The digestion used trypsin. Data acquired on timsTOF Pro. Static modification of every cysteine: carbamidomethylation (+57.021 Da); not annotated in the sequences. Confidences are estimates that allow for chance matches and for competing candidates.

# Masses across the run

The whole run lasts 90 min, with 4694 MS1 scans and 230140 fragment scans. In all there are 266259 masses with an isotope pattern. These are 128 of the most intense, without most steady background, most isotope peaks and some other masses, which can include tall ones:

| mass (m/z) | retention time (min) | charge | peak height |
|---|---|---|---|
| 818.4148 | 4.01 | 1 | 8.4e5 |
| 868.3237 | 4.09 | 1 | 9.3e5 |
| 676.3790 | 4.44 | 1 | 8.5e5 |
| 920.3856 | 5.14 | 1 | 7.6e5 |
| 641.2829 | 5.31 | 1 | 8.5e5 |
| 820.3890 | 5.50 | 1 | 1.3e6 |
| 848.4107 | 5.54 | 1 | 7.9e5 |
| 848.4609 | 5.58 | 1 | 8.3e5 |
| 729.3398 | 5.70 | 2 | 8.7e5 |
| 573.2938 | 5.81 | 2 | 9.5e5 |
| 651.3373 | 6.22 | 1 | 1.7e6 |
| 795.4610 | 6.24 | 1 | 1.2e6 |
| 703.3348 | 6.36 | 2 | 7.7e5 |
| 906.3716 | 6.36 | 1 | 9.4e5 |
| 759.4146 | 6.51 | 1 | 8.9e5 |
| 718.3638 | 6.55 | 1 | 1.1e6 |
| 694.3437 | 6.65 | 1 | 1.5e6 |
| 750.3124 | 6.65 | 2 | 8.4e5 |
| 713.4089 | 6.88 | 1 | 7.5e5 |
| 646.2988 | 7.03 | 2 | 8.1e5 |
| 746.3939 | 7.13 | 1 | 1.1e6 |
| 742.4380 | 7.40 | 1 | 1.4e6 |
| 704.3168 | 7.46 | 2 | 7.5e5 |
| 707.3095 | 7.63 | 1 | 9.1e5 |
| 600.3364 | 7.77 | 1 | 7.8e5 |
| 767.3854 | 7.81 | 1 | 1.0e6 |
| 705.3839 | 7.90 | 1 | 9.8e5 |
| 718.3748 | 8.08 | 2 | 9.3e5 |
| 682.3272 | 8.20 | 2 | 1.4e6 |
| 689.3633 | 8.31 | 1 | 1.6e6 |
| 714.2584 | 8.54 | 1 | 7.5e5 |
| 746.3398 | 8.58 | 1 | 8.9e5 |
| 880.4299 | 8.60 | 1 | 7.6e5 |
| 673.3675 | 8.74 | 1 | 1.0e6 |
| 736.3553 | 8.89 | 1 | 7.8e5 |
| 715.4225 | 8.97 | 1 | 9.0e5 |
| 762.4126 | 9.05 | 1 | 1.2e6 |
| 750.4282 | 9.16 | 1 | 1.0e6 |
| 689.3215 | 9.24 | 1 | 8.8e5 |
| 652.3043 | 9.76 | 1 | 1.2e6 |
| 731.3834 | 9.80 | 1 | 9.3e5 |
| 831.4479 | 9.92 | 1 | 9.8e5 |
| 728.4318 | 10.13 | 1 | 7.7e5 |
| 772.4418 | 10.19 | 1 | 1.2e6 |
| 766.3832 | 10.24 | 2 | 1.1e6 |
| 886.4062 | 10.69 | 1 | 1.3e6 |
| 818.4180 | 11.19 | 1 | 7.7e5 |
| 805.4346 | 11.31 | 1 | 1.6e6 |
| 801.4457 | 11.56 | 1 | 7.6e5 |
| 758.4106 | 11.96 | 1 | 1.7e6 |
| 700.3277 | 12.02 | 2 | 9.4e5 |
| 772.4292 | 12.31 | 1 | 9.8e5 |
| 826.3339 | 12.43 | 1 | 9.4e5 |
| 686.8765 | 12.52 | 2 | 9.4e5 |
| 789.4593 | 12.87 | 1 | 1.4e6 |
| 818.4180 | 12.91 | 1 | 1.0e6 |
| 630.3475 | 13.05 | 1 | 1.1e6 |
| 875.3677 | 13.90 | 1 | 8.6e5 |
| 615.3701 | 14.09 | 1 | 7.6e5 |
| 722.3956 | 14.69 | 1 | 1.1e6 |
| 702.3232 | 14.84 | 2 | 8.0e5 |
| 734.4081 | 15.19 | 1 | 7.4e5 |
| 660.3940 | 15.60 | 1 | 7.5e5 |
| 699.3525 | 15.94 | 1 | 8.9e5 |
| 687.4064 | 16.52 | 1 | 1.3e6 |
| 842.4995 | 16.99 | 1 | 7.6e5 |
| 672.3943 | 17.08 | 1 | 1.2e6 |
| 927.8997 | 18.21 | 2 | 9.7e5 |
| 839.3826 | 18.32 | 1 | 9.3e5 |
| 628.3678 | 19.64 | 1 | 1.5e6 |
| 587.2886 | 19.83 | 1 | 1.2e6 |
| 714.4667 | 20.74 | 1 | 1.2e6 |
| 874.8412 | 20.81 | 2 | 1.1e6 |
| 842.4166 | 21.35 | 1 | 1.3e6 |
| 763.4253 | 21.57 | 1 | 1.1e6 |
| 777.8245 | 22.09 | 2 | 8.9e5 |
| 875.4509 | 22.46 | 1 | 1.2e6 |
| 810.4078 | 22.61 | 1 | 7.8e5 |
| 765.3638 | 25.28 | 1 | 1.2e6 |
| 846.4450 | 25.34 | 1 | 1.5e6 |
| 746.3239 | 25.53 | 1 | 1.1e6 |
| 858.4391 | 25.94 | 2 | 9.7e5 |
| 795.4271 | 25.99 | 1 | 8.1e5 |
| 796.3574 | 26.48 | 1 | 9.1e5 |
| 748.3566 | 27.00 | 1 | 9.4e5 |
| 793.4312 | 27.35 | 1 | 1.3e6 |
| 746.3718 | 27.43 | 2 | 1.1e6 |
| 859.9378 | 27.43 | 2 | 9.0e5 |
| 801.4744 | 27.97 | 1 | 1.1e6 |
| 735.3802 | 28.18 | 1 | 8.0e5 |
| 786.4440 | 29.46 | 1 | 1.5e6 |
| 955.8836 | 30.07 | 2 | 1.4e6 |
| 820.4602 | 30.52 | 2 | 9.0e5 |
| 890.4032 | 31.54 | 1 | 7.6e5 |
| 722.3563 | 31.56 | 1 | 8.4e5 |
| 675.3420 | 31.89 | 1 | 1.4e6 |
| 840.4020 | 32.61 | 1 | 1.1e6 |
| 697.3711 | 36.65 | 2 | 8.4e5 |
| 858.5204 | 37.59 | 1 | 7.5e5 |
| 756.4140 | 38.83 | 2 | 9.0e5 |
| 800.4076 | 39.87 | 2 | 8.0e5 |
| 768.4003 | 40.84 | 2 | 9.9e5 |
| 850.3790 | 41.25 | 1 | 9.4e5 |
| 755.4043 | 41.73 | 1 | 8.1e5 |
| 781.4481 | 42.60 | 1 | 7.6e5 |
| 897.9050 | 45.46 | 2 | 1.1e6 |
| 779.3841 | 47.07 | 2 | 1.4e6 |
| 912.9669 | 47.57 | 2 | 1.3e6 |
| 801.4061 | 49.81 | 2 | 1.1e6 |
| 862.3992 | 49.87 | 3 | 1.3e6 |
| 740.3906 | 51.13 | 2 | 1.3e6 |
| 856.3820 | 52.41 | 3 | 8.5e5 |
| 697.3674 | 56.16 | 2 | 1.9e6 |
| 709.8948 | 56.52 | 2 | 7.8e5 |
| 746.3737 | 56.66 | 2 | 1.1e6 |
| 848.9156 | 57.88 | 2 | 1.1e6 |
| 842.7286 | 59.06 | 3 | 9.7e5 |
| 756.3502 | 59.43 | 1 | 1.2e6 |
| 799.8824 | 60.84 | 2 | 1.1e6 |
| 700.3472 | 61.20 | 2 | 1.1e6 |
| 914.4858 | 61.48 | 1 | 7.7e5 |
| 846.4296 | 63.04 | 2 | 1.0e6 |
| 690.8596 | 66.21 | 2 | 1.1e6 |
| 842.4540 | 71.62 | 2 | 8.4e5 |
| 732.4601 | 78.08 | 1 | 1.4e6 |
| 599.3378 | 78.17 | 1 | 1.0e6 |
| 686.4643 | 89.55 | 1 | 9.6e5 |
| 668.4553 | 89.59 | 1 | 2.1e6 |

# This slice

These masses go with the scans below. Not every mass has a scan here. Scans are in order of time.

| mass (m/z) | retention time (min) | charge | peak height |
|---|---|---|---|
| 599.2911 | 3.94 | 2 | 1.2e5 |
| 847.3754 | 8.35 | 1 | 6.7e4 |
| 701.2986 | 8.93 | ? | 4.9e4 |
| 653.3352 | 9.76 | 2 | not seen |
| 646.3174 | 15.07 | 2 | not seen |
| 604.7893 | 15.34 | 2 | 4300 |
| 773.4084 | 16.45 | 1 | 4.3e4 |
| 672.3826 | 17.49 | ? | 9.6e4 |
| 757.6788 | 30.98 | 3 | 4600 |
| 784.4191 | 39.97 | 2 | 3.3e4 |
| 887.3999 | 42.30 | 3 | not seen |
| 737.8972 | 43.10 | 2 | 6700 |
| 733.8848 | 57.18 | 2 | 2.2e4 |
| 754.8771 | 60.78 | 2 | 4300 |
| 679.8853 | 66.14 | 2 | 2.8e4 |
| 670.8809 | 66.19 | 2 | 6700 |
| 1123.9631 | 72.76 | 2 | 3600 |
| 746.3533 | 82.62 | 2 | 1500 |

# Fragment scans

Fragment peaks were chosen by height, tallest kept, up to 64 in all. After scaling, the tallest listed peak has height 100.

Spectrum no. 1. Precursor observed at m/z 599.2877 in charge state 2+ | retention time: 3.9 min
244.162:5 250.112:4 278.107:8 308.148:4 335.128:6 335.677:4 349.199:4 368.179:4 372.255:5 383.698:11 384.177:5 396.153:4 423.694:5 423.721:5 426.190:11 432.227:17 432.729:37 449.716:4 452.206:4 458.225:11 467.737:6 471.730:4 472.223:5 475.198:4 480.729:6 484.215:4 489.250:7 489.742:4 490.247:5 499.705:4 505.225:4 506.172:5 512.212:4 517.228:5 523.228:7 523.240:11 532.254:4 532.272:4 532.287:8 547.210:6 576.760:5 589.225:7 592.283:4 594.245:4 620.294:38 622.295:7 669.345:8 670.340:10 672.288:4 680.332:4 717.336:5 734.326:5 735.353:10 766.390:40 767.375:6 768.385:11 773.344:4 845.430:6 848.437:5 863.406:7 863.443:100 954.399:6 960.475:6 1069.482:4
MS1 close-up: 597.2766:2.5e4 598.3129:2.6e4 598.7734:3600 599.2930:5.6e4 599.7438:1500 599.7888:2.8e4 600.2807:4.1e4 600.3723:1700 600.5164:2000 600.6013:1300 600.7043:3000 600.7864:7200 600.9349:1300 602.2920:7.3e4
Labelled peaks: 244.162 = y2, 372.255 = y3, 532.287 = y4, 669.345 = y5, 766.390 = y6, 383.698 = y6^2+, 863.443 = y7, 432.227 = y7^2+, 489.250 = y8^2+, 335.128 = b3, 954.399 = b8, 423.721 = y7-NH3^2+, 960.475 = y8-NH3, 480.729 = y8-NH3^2+, 512.212 = b5-NH3, 517.228 = b9-H2O^2+, 523.240 = PHCK internal, 717.336 = PPHCKP internal
Peptide matches:
1. GYNPPHCKPK [99%]

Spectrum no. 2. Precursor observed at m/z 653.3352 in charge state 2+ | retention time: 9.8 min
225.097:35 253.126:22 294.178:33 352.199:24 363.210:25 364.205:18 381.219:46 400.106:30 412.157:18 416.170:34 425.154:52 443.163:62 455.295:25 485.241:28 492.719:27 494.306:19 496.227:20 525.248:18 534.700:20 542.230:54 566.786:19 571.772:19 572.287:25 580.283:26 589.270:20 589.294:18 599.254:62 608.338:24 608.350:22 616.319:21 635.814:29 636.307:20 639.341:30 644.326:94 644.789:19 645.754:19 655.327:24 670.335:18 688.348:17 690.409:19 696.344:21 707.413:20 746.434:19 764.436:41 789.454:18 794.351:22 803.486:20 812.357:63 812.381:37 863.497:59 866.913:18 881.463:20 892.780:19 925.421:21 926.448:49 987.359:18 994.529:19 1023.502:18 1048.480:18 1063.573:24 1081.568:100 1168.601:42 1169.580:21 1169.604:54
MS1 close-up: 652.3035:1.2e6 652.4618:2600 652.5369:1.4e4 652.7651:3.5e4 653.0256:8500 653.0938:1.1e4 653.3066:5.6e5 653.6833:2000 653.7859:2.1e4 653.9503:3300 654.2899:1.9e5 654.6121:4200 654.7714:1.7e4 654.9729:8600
Labelled peaks: 381.219 = y3, 494.306 = y4, 608.350 = y5, 707.413 = y6, 764.436 = y7, 863.497 = y8, 994.529 = y9, 1081.568 = y10, 1168.601 = y11, 225.097 = b2, 443.163 = b4, 542.230 = b5, 599.254 = b6, 812.381 = b8, 580.283 = b11^2+, 363.210 = y3-H2O, 364.205 = y3-NH3, 1063.573 = y10-H2O, 425.154 = b4-H2O, 794.351 = b8-H2O, 571.772 = b11-NH3^2+, 644.326 = parent-H2O^2+, 1169.604 = y11 isotope
Peptide matches:
1. HSSMVGVNLPHK [99%]

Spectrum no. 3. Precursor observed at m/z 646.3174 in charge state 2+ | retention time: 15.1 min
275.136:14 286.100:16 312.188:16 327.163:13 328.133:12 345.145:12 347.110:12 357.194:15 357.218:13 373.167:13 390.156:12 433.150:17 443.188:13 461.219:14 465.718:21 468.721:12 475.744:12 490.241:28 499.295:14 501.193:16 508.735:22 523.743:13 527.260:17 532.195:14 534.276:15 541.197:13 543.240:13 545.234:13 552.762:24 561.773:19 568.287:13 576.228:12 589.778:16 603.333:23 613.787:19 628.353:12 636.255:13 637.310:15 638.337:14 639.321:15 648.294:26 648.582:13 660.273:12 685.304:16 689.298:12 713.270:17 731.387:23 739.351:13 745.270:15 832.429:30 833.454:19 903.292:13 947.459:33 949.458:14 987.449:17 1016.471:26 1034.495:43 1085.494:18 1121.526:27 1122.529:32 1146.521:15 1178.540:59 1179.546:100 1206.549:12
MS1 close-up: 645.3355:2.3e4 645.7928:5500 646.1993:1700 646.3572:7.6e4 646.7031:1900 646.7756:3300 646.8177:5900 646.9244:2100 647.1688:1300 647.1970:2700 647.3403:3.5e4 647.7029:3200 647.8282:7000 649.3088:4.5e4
Labelled peaks: 490.241 = y4, 603.333 = y5, 731.387 = y6, 832.429 = y7, 947.459 = y8, 1034.495 = y9, 1121.526 = y10, 1178.540 = y11, 589.778 = y11^2+, 689.298 = b7, 357.218 = y3-H2O, 357.194 = y6-H2O^2+, 465.718 = y8-NH3^2+, 1016.471 = y9-H2O, 508.735 = y9-H2O^2+, 552.762 = y10-NH3^2+, 327.163 = b4-H2O, 543.240 = b6-H2O, 637.310 = parent-H2O^2+, 1122.529 = y10 isotope
Peptide matches:
1. IGSSDTQLDEVK [99%]

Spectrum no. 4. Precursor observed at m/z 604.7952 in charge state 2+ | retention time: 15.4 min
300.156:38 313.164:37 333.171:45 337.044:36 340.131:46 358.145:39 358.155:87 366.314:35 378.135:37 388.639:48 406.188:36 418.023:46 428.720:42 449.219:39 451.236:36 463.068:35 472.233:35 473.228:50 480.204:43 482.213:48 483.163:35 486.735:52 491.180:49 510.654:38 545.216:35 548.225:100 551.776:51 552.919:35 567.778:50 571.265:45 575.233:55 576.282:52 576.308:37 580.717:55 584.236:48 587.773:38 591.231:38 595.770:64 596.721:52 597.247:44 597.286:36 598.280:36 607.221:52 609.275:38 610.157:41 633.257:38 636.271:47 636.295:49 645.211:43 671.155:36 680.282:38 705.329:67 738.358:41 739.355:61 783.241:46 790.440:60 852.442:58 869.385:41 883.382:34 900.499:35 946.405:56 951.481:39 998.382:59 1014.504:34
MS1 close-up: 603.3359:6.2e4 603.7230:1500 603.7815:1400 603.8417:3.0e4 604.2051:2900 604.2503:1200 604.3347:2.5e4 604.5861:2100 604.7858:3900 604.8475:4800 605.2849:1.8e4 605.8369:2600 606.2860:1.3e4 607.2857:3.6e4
Labelled peaks: 333.171 = y3, 738.358 = y6, 1014.504 = y8, 576.282 = y9^2+, 358.145 = b3, 567.778 = y9-NH3^2+, 340.131 = b3-H2O
Peptide matches:
1. GHYIYLEADK [80%]
2. something else [20%]

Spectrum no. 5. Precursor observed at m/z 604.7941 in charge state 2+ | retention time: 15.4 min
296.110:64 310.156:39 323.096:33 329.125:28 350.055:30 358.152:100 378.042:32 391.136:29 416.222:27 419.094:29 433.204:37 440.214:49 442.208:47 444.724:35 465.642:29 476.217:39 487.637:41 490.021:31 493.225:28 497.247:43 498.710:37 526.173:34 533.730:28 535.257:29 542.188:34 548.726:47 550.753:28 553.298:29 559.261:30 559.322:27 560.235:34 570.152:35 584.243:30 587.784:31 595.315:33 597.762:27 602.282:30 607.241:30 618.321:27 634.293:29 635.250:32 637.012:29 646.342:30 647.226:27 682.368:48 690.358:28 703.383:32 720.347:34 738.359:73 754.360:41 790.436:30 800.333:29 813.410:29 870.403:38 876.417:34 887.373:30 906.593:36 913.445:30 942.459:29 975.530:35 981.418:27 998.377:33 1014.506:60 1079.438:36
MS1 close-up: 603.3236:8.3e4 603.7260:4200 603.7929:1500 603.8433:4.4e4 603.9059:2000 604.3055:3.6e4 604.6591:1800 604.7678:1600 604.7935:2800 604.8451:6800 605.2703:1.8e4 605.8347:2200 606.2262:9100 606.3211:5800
Labelled peaks: 738.359 = y6, 1014.506 = y8, 634.293 = b5, 876.417 = b7, 720.347 = y6-H2O
Peptide matches:
1. GHYIYLEADK [80%]
2. something else [20%]

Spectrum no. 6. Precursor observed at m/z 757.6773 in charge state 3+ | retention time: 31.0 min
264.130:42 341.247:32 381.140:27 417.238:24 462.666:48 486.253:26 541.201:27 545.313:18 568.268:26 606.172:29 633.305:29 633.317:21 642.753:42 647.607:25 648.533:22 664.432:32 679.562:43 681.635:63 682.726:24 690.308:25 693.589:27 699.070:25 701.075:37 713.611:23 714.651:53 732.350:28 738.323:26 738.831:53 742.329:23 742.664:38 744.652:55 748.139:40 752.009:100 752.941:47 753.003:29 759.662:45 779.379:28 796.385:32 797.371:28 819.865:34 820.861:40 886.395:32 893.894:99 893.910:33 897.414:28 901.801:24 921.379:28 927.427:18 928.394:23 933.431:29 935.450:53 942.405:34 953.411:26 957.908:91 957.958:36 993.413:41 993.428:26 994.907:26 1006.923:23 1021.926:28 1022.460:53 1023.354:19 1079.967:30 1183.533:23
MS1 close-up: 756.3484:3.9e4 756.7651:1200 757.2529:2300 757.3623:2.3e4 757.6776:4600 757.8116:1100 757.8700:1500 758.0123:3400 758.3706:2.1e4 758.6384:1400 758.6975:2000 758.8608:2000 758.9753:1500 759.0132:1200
Labelled peaks: 417.238 = y3, 732.350 = y6, 738.323 = y12^2+, 819.865 = y13^2+, 957.908 = y15^2+, 486.253 = b4, 633.317 = b5, 796.385 = b6, 1183.533 = b9, 752.009 = parent-NH3^3+
Peptide matches:
1. LDKEFYEEEERAEADEIR [90%]

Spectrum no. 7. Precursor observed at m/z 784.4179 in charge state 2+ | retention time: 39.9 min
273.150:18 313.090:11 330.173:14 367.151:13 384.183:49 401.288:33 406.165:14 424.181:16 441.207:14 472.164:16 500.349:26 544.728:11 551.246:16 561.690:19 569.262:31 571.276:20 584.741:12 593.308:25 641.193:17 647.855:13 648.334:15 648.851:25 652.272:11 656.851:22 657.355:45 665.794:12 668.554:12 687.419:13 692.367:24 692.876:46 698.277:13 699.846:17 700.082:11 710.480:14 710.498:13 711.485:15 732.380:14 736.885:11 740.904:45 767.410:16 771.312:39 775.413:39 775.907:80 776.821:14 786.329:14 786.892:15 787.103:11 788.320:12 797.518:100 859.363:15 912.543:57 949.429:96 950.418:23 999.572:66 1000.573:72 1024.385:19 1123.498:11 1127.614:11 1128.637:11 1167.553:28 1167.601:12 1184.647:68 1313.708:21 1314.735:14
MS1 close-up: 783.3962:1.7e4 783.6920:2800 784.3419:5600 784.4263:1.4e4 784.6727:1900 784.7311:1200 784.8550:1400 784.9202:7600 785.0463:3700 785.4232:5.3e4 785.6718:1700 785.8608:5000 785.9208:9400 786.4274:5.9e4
Labelled peaks: 401.288 = y3, 500.349 = y4, 710.480 = y6, 797.518 = y7, 912.543 = y8, 999.572 = y9, 1127.614 = y10, 1184.647 = y11, 656.851 = y12^2+, 692.367 = y13^2+, 740.904 = y14^2+, 384.183 = b4, 441.207 = b5, 569.262 = b6, 771.312 = b8, 1167.553 = b12, 647.855 = y12-H2O^2+, 648.334 = y12-NH3^2+, 732.380 = y14-NH3^2+, 367.151 = b4-NH3, 424.181 = b5-NH3, 551.246 = b6-H2O, 775.413 = parent-H2O^2+, 775.907 = parent-NH3^2+, 1000.573 = y9 isotope
Peptide matches:
1. SPAQGQSDSPIVLLR [99%]

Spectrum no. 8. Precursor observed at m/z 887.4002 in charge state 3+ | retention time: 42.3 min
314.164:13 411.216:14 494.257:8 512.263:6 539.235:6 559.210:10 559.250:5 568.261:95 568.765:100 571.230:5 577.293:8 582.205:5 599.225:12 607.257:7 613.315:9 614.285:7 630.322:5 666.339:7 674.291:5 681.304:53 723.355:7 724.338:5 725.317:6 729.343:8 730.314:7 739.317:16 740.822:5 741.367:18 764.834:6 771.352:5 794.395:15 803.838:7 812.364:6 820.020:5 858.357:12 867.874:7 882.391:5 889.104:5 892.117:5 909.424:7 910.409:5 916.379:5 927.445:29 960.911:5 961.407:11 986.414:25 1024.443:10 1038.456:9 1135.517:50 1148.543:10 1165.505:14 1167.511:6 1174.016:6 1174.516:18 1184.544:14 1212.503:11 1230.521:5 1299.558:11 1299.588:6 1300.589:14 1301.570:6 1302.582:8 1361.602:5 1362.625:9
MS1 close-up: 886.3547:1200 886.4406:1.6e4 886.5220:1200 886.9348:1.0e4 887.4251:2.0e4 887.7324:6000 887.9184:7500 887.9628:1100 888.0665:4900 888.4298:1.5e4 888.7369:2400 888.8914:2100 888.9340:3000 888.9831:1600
Labelled peaks: 666.339 = y5, 794.395 = y6, 909.424 = y7, 1038.456 = y8, 1135.517 = y9, 568.261 = y9^2+, 1361.602 = y11, 681.304 = y11^2+, 1024.443 = y16^2+, 1174.016 = y19^2+, 314.164 = b3, 411.216 = b4, 512.263 = b5, 613.315 = b6, 741.367 = b7, 927.445 = b8, 1184.544 = b10, 1299.588 = b11, 559.250 = y9-H2O^2+, 730.314 = y12-NH3^2+, 858.357 = y14-H2O^2+, 1165.505 = y19-NH3^2+, 494.257 = b5-H2O, 723.355 = b7-H2O, 724.338 = b7-NH3, 910.409 = b8-NH3, 1167.511 = b10-NH3, 559.210 = WQED internal, 614.285 = PTTQW internal, 568.765 = y9^2+ isotope
Peptide matches:
1. ALEPTTQWQEDPEPEDQNLYEK [99%]

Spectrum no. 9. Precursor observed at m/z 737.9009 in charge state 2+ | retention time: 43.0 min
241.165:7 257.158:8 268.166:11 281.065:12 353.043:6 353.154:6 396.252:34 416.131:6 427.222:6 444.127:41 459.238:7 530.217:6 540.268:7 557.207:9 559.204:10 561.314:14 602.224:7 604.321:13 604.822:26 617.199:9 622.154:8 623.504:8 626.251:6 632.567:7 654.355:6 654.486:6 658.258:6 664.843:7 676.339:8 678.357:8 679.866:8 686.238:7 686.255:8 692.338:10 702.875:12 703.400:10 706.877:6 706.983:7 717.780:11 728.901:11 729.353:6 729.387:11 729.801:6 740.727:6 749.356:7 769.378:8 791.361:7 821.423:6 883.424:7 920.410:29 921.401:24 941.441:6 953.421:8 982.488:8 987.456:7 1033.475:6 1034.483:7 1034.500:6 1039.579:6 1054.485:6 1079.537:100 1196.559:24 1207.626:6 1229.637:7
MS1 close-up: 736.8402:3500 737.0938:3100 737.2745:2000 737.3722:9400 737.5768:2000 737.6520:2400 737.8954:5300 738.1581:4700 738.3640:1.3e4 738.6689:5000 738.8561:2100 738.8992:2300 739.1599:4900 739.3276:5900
Labelled peaks: 769.378 = y7, 883.424 = y8, 982.488 = y9, 1079.537 = y10, 540.268 = y10^2+, 1207.626 = y11, 604.321 = y11^2+, 268.166 = b3, 396.252 = b4, 1039.579 = b10, 728.901 = parent-H2O^2+, 729.387 = parent-NH3^2+
Peptide matches:
1. APVKPVNFVSSSSR [85%]
2. something else [15%]

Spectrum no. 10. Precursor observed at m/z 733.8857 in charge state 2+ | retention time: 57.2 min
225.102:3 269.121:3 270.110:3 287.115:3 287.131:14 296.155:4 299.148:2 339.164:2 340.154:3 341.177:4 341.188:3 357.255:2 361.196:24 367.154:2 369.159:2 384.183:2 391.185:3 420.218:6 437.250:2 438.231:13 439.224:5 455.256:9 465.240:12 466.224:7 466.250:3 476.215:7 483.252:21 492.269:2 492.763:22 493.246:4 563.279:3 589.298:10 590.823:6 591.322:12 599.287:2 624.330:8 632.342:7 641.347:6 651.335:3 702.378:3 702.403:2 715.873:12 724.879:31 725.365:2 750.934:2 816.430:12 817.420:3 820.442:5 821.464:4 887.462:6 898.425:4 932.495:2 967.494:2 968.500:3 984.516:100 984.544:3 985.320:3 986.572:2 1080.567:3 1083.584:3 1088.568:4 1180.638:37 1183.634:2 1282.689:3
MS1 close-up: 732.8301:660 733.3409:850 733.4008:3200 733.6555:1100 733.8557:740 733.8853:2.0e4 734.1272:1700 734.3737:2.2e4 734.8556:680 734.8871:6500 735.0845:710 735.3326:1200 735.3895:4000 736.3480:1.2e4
Labelled peaks: 361.196 = y2, 476.215 = y3, 589.298 = y4, 702.378 = y5, 816.430 = y6, 887.462 = y7, 984.516 = y8, 492.763 = y8^2+, 1083.584 = y9, 1180.638 = y10, 590.823 = y10^2+, 641.347 = y11^2+, 287.131 = b3, 384.183 = b4, 483.252 = b5, 651.335 = b7, 967.494 = y8-NH3, 632.342 = y11-H2O^2+, 269.121 = b3-H2O, 270.110 = b3-NH3, 367.154 = b4-NH3, 465.240 = b5-H2O, 466.224 = b5-NH3, 563.279 = b6-NH3, 1088.568 = b11-H2O, 455.256 = a5, 724.879 = parent-H2O^2+, 725.365 = parent-NH3^2+, 624.330 = PANILD internal
Peptide matches:
1. QGTPVPANILDWR [99%]

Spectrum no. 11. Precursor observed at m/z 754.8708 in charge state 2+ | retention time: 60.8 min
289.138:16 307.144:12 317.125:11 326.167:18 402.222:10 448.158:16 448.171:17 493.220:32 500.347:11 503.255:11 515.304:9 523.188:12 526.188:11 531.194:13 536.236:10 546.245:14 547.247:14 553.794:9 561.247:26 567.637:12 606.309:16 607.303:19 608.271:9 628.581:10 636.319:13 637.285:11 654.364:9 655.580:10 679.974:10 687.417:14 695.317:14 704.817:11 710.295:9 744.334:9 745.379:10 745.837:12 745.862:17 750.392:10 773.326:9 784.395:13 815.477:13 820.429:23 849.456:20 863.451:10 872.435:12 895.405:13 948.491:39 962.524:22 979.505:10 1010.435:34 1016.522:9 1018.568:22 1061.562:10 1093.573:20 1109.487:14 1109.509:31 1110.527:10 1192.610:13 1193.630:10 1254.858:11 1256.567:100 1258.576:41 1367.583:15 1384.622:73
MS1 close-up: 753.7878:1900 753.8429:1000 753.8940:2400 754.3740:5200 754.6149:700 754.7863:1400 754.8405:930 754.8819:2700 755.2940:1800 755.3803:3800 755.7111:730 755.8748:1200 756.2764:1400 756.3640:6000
Labelled peaks: 307.144 = y2, 493.220 = y3, 606.309 = y4, 820.429 = y6, 948.491 = y7, 1061.562 = y8, 1192.610 = y9, 317.125 = b3, 448.171 = b4, 561.247 = b5, 1016.522 = b9, 773.326 = b7-NH3, 289.138 = a3, 745.862 = parent-H2O^2+
Peptide matches:
1. CGVMLQTLIWCK [99%]

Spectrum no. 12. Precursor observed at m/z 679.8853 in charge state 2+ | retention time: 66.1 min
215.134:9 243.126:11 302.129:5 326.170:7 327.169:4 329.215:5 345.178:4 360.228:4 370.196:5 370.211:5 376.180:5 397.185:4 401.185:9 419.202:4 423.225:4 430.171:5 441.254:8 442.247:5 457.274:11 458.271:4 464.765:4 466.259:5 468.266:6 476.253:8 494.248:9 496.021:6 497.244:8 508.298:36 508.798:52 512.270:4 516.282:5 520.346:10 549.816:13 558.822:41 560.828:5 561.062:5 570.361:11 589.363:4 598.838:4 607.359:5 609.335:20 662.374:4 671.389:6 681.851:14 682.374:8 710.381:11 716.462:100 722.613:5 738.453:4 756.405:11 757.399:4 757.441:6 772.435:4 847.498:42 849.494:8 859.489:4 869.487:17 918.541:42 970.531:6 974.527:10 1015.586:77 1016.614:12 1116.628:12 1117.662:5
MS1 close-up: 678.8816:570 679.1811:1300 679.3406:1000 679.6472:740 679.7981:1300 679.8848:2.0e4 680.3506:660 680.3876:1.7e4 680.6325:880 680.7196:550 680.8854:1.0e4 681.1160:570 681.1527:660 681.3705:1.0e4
Labelled peaks: 520.346 = y4, 716.462 = y6, 847.498 = y7, 918.541 = y8, 1015.586 = y9, 508.298 = y9^2+, 1116.628 = y10, 558.822 = y10^2+, 512.270 = b5, 549.816 = y10-H2O^2+, 326.170 = b3-H2O, 423.225 = b4-H2O, 494.248 = b5-H2O, 215.134 = a2, 397.185 = PAMP internal, 457.274 = PVIF internal, 570.361 = PVIFI internal, 609.335 = PAMPVI internal
Peptide matches:
1. ELTPAMPVIFIK [99%]

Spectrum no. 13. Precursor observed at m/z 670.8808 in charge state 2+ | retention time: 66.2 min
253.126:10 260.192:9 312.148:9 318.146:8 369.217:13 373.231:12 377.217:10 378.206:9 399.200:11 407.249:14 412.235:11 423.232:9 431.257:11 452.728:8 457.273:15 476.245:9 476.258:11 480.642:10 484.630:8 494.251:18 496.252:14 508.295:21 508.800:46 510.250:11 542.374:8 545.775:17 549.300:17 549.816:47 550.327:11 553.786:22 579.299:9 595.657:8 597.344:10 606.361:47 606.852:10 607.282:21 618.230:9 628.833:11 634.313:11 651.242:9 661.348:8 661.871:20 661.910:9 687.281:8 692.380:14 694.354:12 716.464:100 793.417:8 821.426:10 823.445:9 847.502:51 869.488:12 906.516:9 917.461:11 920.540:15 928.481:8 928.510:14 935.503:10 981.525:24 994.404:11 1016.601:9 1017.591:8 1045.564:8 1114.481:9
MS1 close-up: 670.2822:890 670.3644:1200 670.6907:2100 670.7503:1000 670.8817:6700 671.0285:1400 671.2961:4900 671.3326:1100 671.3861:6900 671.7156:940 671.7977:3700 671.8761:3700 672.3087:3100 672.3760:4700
Labelled peaks: no assignments
Peptide matches: unassigned

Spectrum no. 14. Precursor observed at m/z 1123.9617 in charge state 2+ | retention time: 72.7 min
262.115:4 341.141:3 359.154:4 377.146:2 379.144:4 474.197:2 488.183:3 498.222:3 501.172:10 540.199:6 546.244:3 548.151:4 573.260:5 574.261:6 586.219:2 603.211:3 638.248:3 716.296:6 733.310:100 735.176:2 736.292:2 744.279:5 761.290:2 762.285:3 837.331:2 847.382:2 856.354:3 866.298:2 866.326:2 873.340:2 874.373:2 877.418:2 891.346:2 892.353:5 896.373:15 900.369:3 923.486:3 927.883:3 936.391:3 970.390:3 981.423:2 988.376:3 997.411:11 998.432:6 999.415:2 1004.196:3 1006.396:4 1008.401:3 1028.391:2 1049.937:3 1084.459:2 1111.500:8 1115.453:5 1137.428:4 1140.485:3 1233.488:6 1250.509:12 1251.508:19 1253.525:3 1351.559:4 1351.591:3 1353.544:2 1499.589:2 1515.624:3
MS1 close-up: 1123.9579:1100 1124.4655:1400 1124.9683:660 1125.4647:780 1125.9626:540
Labelled peaks: 896.373 = y7, 997.411 = y8, 377.146 = b3, 474.197 = b4, 573.260 = b5, 733.310 = b6, 1006.396 = b9, 1137.428 = b10, 1250.509 = b11, 1351.559 = b12, 716.296 = y6-NH3, 873.340 = b8-H2O, 988.376 = b9-H2O, 1233.488 = b11-NH3, 1115.453 = parent-NH3^2+, 262.115 = FN internal, 341.141 = PNE internal, 501.172 = PNEC internal
Peptide matches:
1. DFNPVCGTDMITYPNECTL [90%]

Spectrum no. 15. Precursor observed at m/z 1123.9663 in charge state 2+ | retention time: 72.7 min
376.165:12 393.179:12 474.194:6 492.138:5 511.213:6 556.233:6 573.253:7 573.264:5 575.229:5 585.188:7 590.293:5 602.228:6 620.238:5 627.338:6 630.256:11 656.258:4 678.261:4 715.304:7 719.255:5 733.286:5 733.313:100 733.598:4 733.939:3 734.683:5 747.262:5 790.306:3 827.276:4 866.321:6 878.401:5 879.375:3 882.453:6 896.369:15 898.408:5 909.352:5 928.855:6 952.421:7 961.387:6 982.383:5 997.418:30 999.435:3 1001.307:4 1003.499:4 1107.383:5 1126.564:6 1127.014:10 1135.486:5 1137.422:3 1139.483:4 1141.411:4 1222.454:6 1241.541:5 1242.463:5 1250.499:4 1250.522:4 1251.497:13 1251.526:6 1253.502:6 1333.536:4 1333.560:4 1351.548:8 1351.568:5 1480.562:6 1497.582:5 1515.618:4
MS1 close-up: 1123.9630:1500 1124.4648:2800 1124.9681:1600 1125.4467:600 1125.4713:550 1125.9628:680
Same precursor as scan 14 and at about the same time. Recurring here: scan 14's b4, b5, b10, b11, b12, y7 and y8.
Labelled peaks: 393.179 = y3, 733.313 = y6, 896.369 = y7, 997.418 = y8, 1241.541 = y10, 474.194 = b4, 573.264 = b5, 733.286 = b6, 790.306 = b7, 1137.422 = b10, 1250.522 = b11, 1351.568 = b12, 715.304 = y6-H2O, 556.233 = b5-NH3, 1333.560 = b12-H2O, 1497.582 = b13-NH3
Peptide matches:
1. DFNPVCGTDMITYPNECTL [99%]

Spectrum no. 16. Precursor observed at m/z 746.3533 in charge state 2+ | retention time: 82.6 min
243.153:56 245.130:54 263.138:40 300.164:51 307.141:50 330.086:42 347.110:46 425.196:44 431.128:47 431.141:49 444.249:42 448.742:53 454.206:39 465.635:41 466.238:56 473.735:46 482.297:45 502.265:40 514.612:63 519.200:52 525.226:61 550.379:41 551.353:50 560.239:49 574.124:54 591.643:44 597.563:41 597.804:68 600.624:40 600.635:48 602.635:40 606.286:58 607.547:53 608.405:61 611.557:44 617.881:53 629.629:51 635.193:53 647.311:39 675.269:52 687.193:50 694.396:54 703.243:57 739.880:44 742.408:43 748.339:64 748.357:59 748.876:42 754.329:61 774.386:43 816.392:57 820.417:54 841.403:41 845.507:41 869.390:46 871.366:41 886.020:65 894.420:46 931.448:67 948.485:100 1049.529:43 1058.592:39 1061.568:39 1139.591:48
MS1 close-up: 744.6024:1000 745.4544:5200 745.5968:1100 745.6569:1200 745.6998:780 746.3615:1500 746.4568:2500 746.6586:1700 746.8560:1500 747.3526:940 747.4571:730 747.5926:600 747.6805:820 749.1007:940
Labelled peaks: no assignments
Peptide matches: none found

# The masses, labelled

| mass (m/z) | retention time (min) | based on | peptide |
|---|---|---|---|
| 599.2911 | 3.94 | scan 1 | GYNPPHCKPK |
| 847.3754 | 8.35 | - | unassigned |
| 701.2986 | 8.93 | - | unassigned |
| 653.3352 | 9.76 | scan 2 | HSSMVGVNLPHK |
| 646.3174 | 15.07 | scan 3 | IGSSDTQLDEVK |
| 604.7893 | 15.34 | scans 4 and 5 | GHYIYLEADK (uncertain) |
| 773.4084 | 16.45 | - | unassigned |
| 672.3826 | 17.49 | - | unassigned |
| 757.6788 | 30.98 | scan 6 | LDKEFYEEEERAEADEIR |
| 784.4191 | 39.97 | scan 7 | SPAQGQSDSPIVLLR |
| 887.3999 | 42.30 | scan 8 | ALEPTTQWQEDPEPEDQNLYEK |
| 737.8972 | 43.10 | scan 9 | APVKPVNFVSSSSR |
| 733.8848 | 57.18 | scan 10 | QGTPVPANILDWR |
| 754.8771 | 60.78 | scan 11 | CGVMLQTLIWCK |
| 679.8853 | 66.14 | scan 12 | ELTPAMPVIFIK |
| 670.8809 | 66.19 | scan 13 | unassigned |
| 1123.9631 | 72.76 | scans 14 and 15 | DFNPVCGTDMITYPNECTL |
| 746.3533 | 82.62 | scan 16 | unassigned |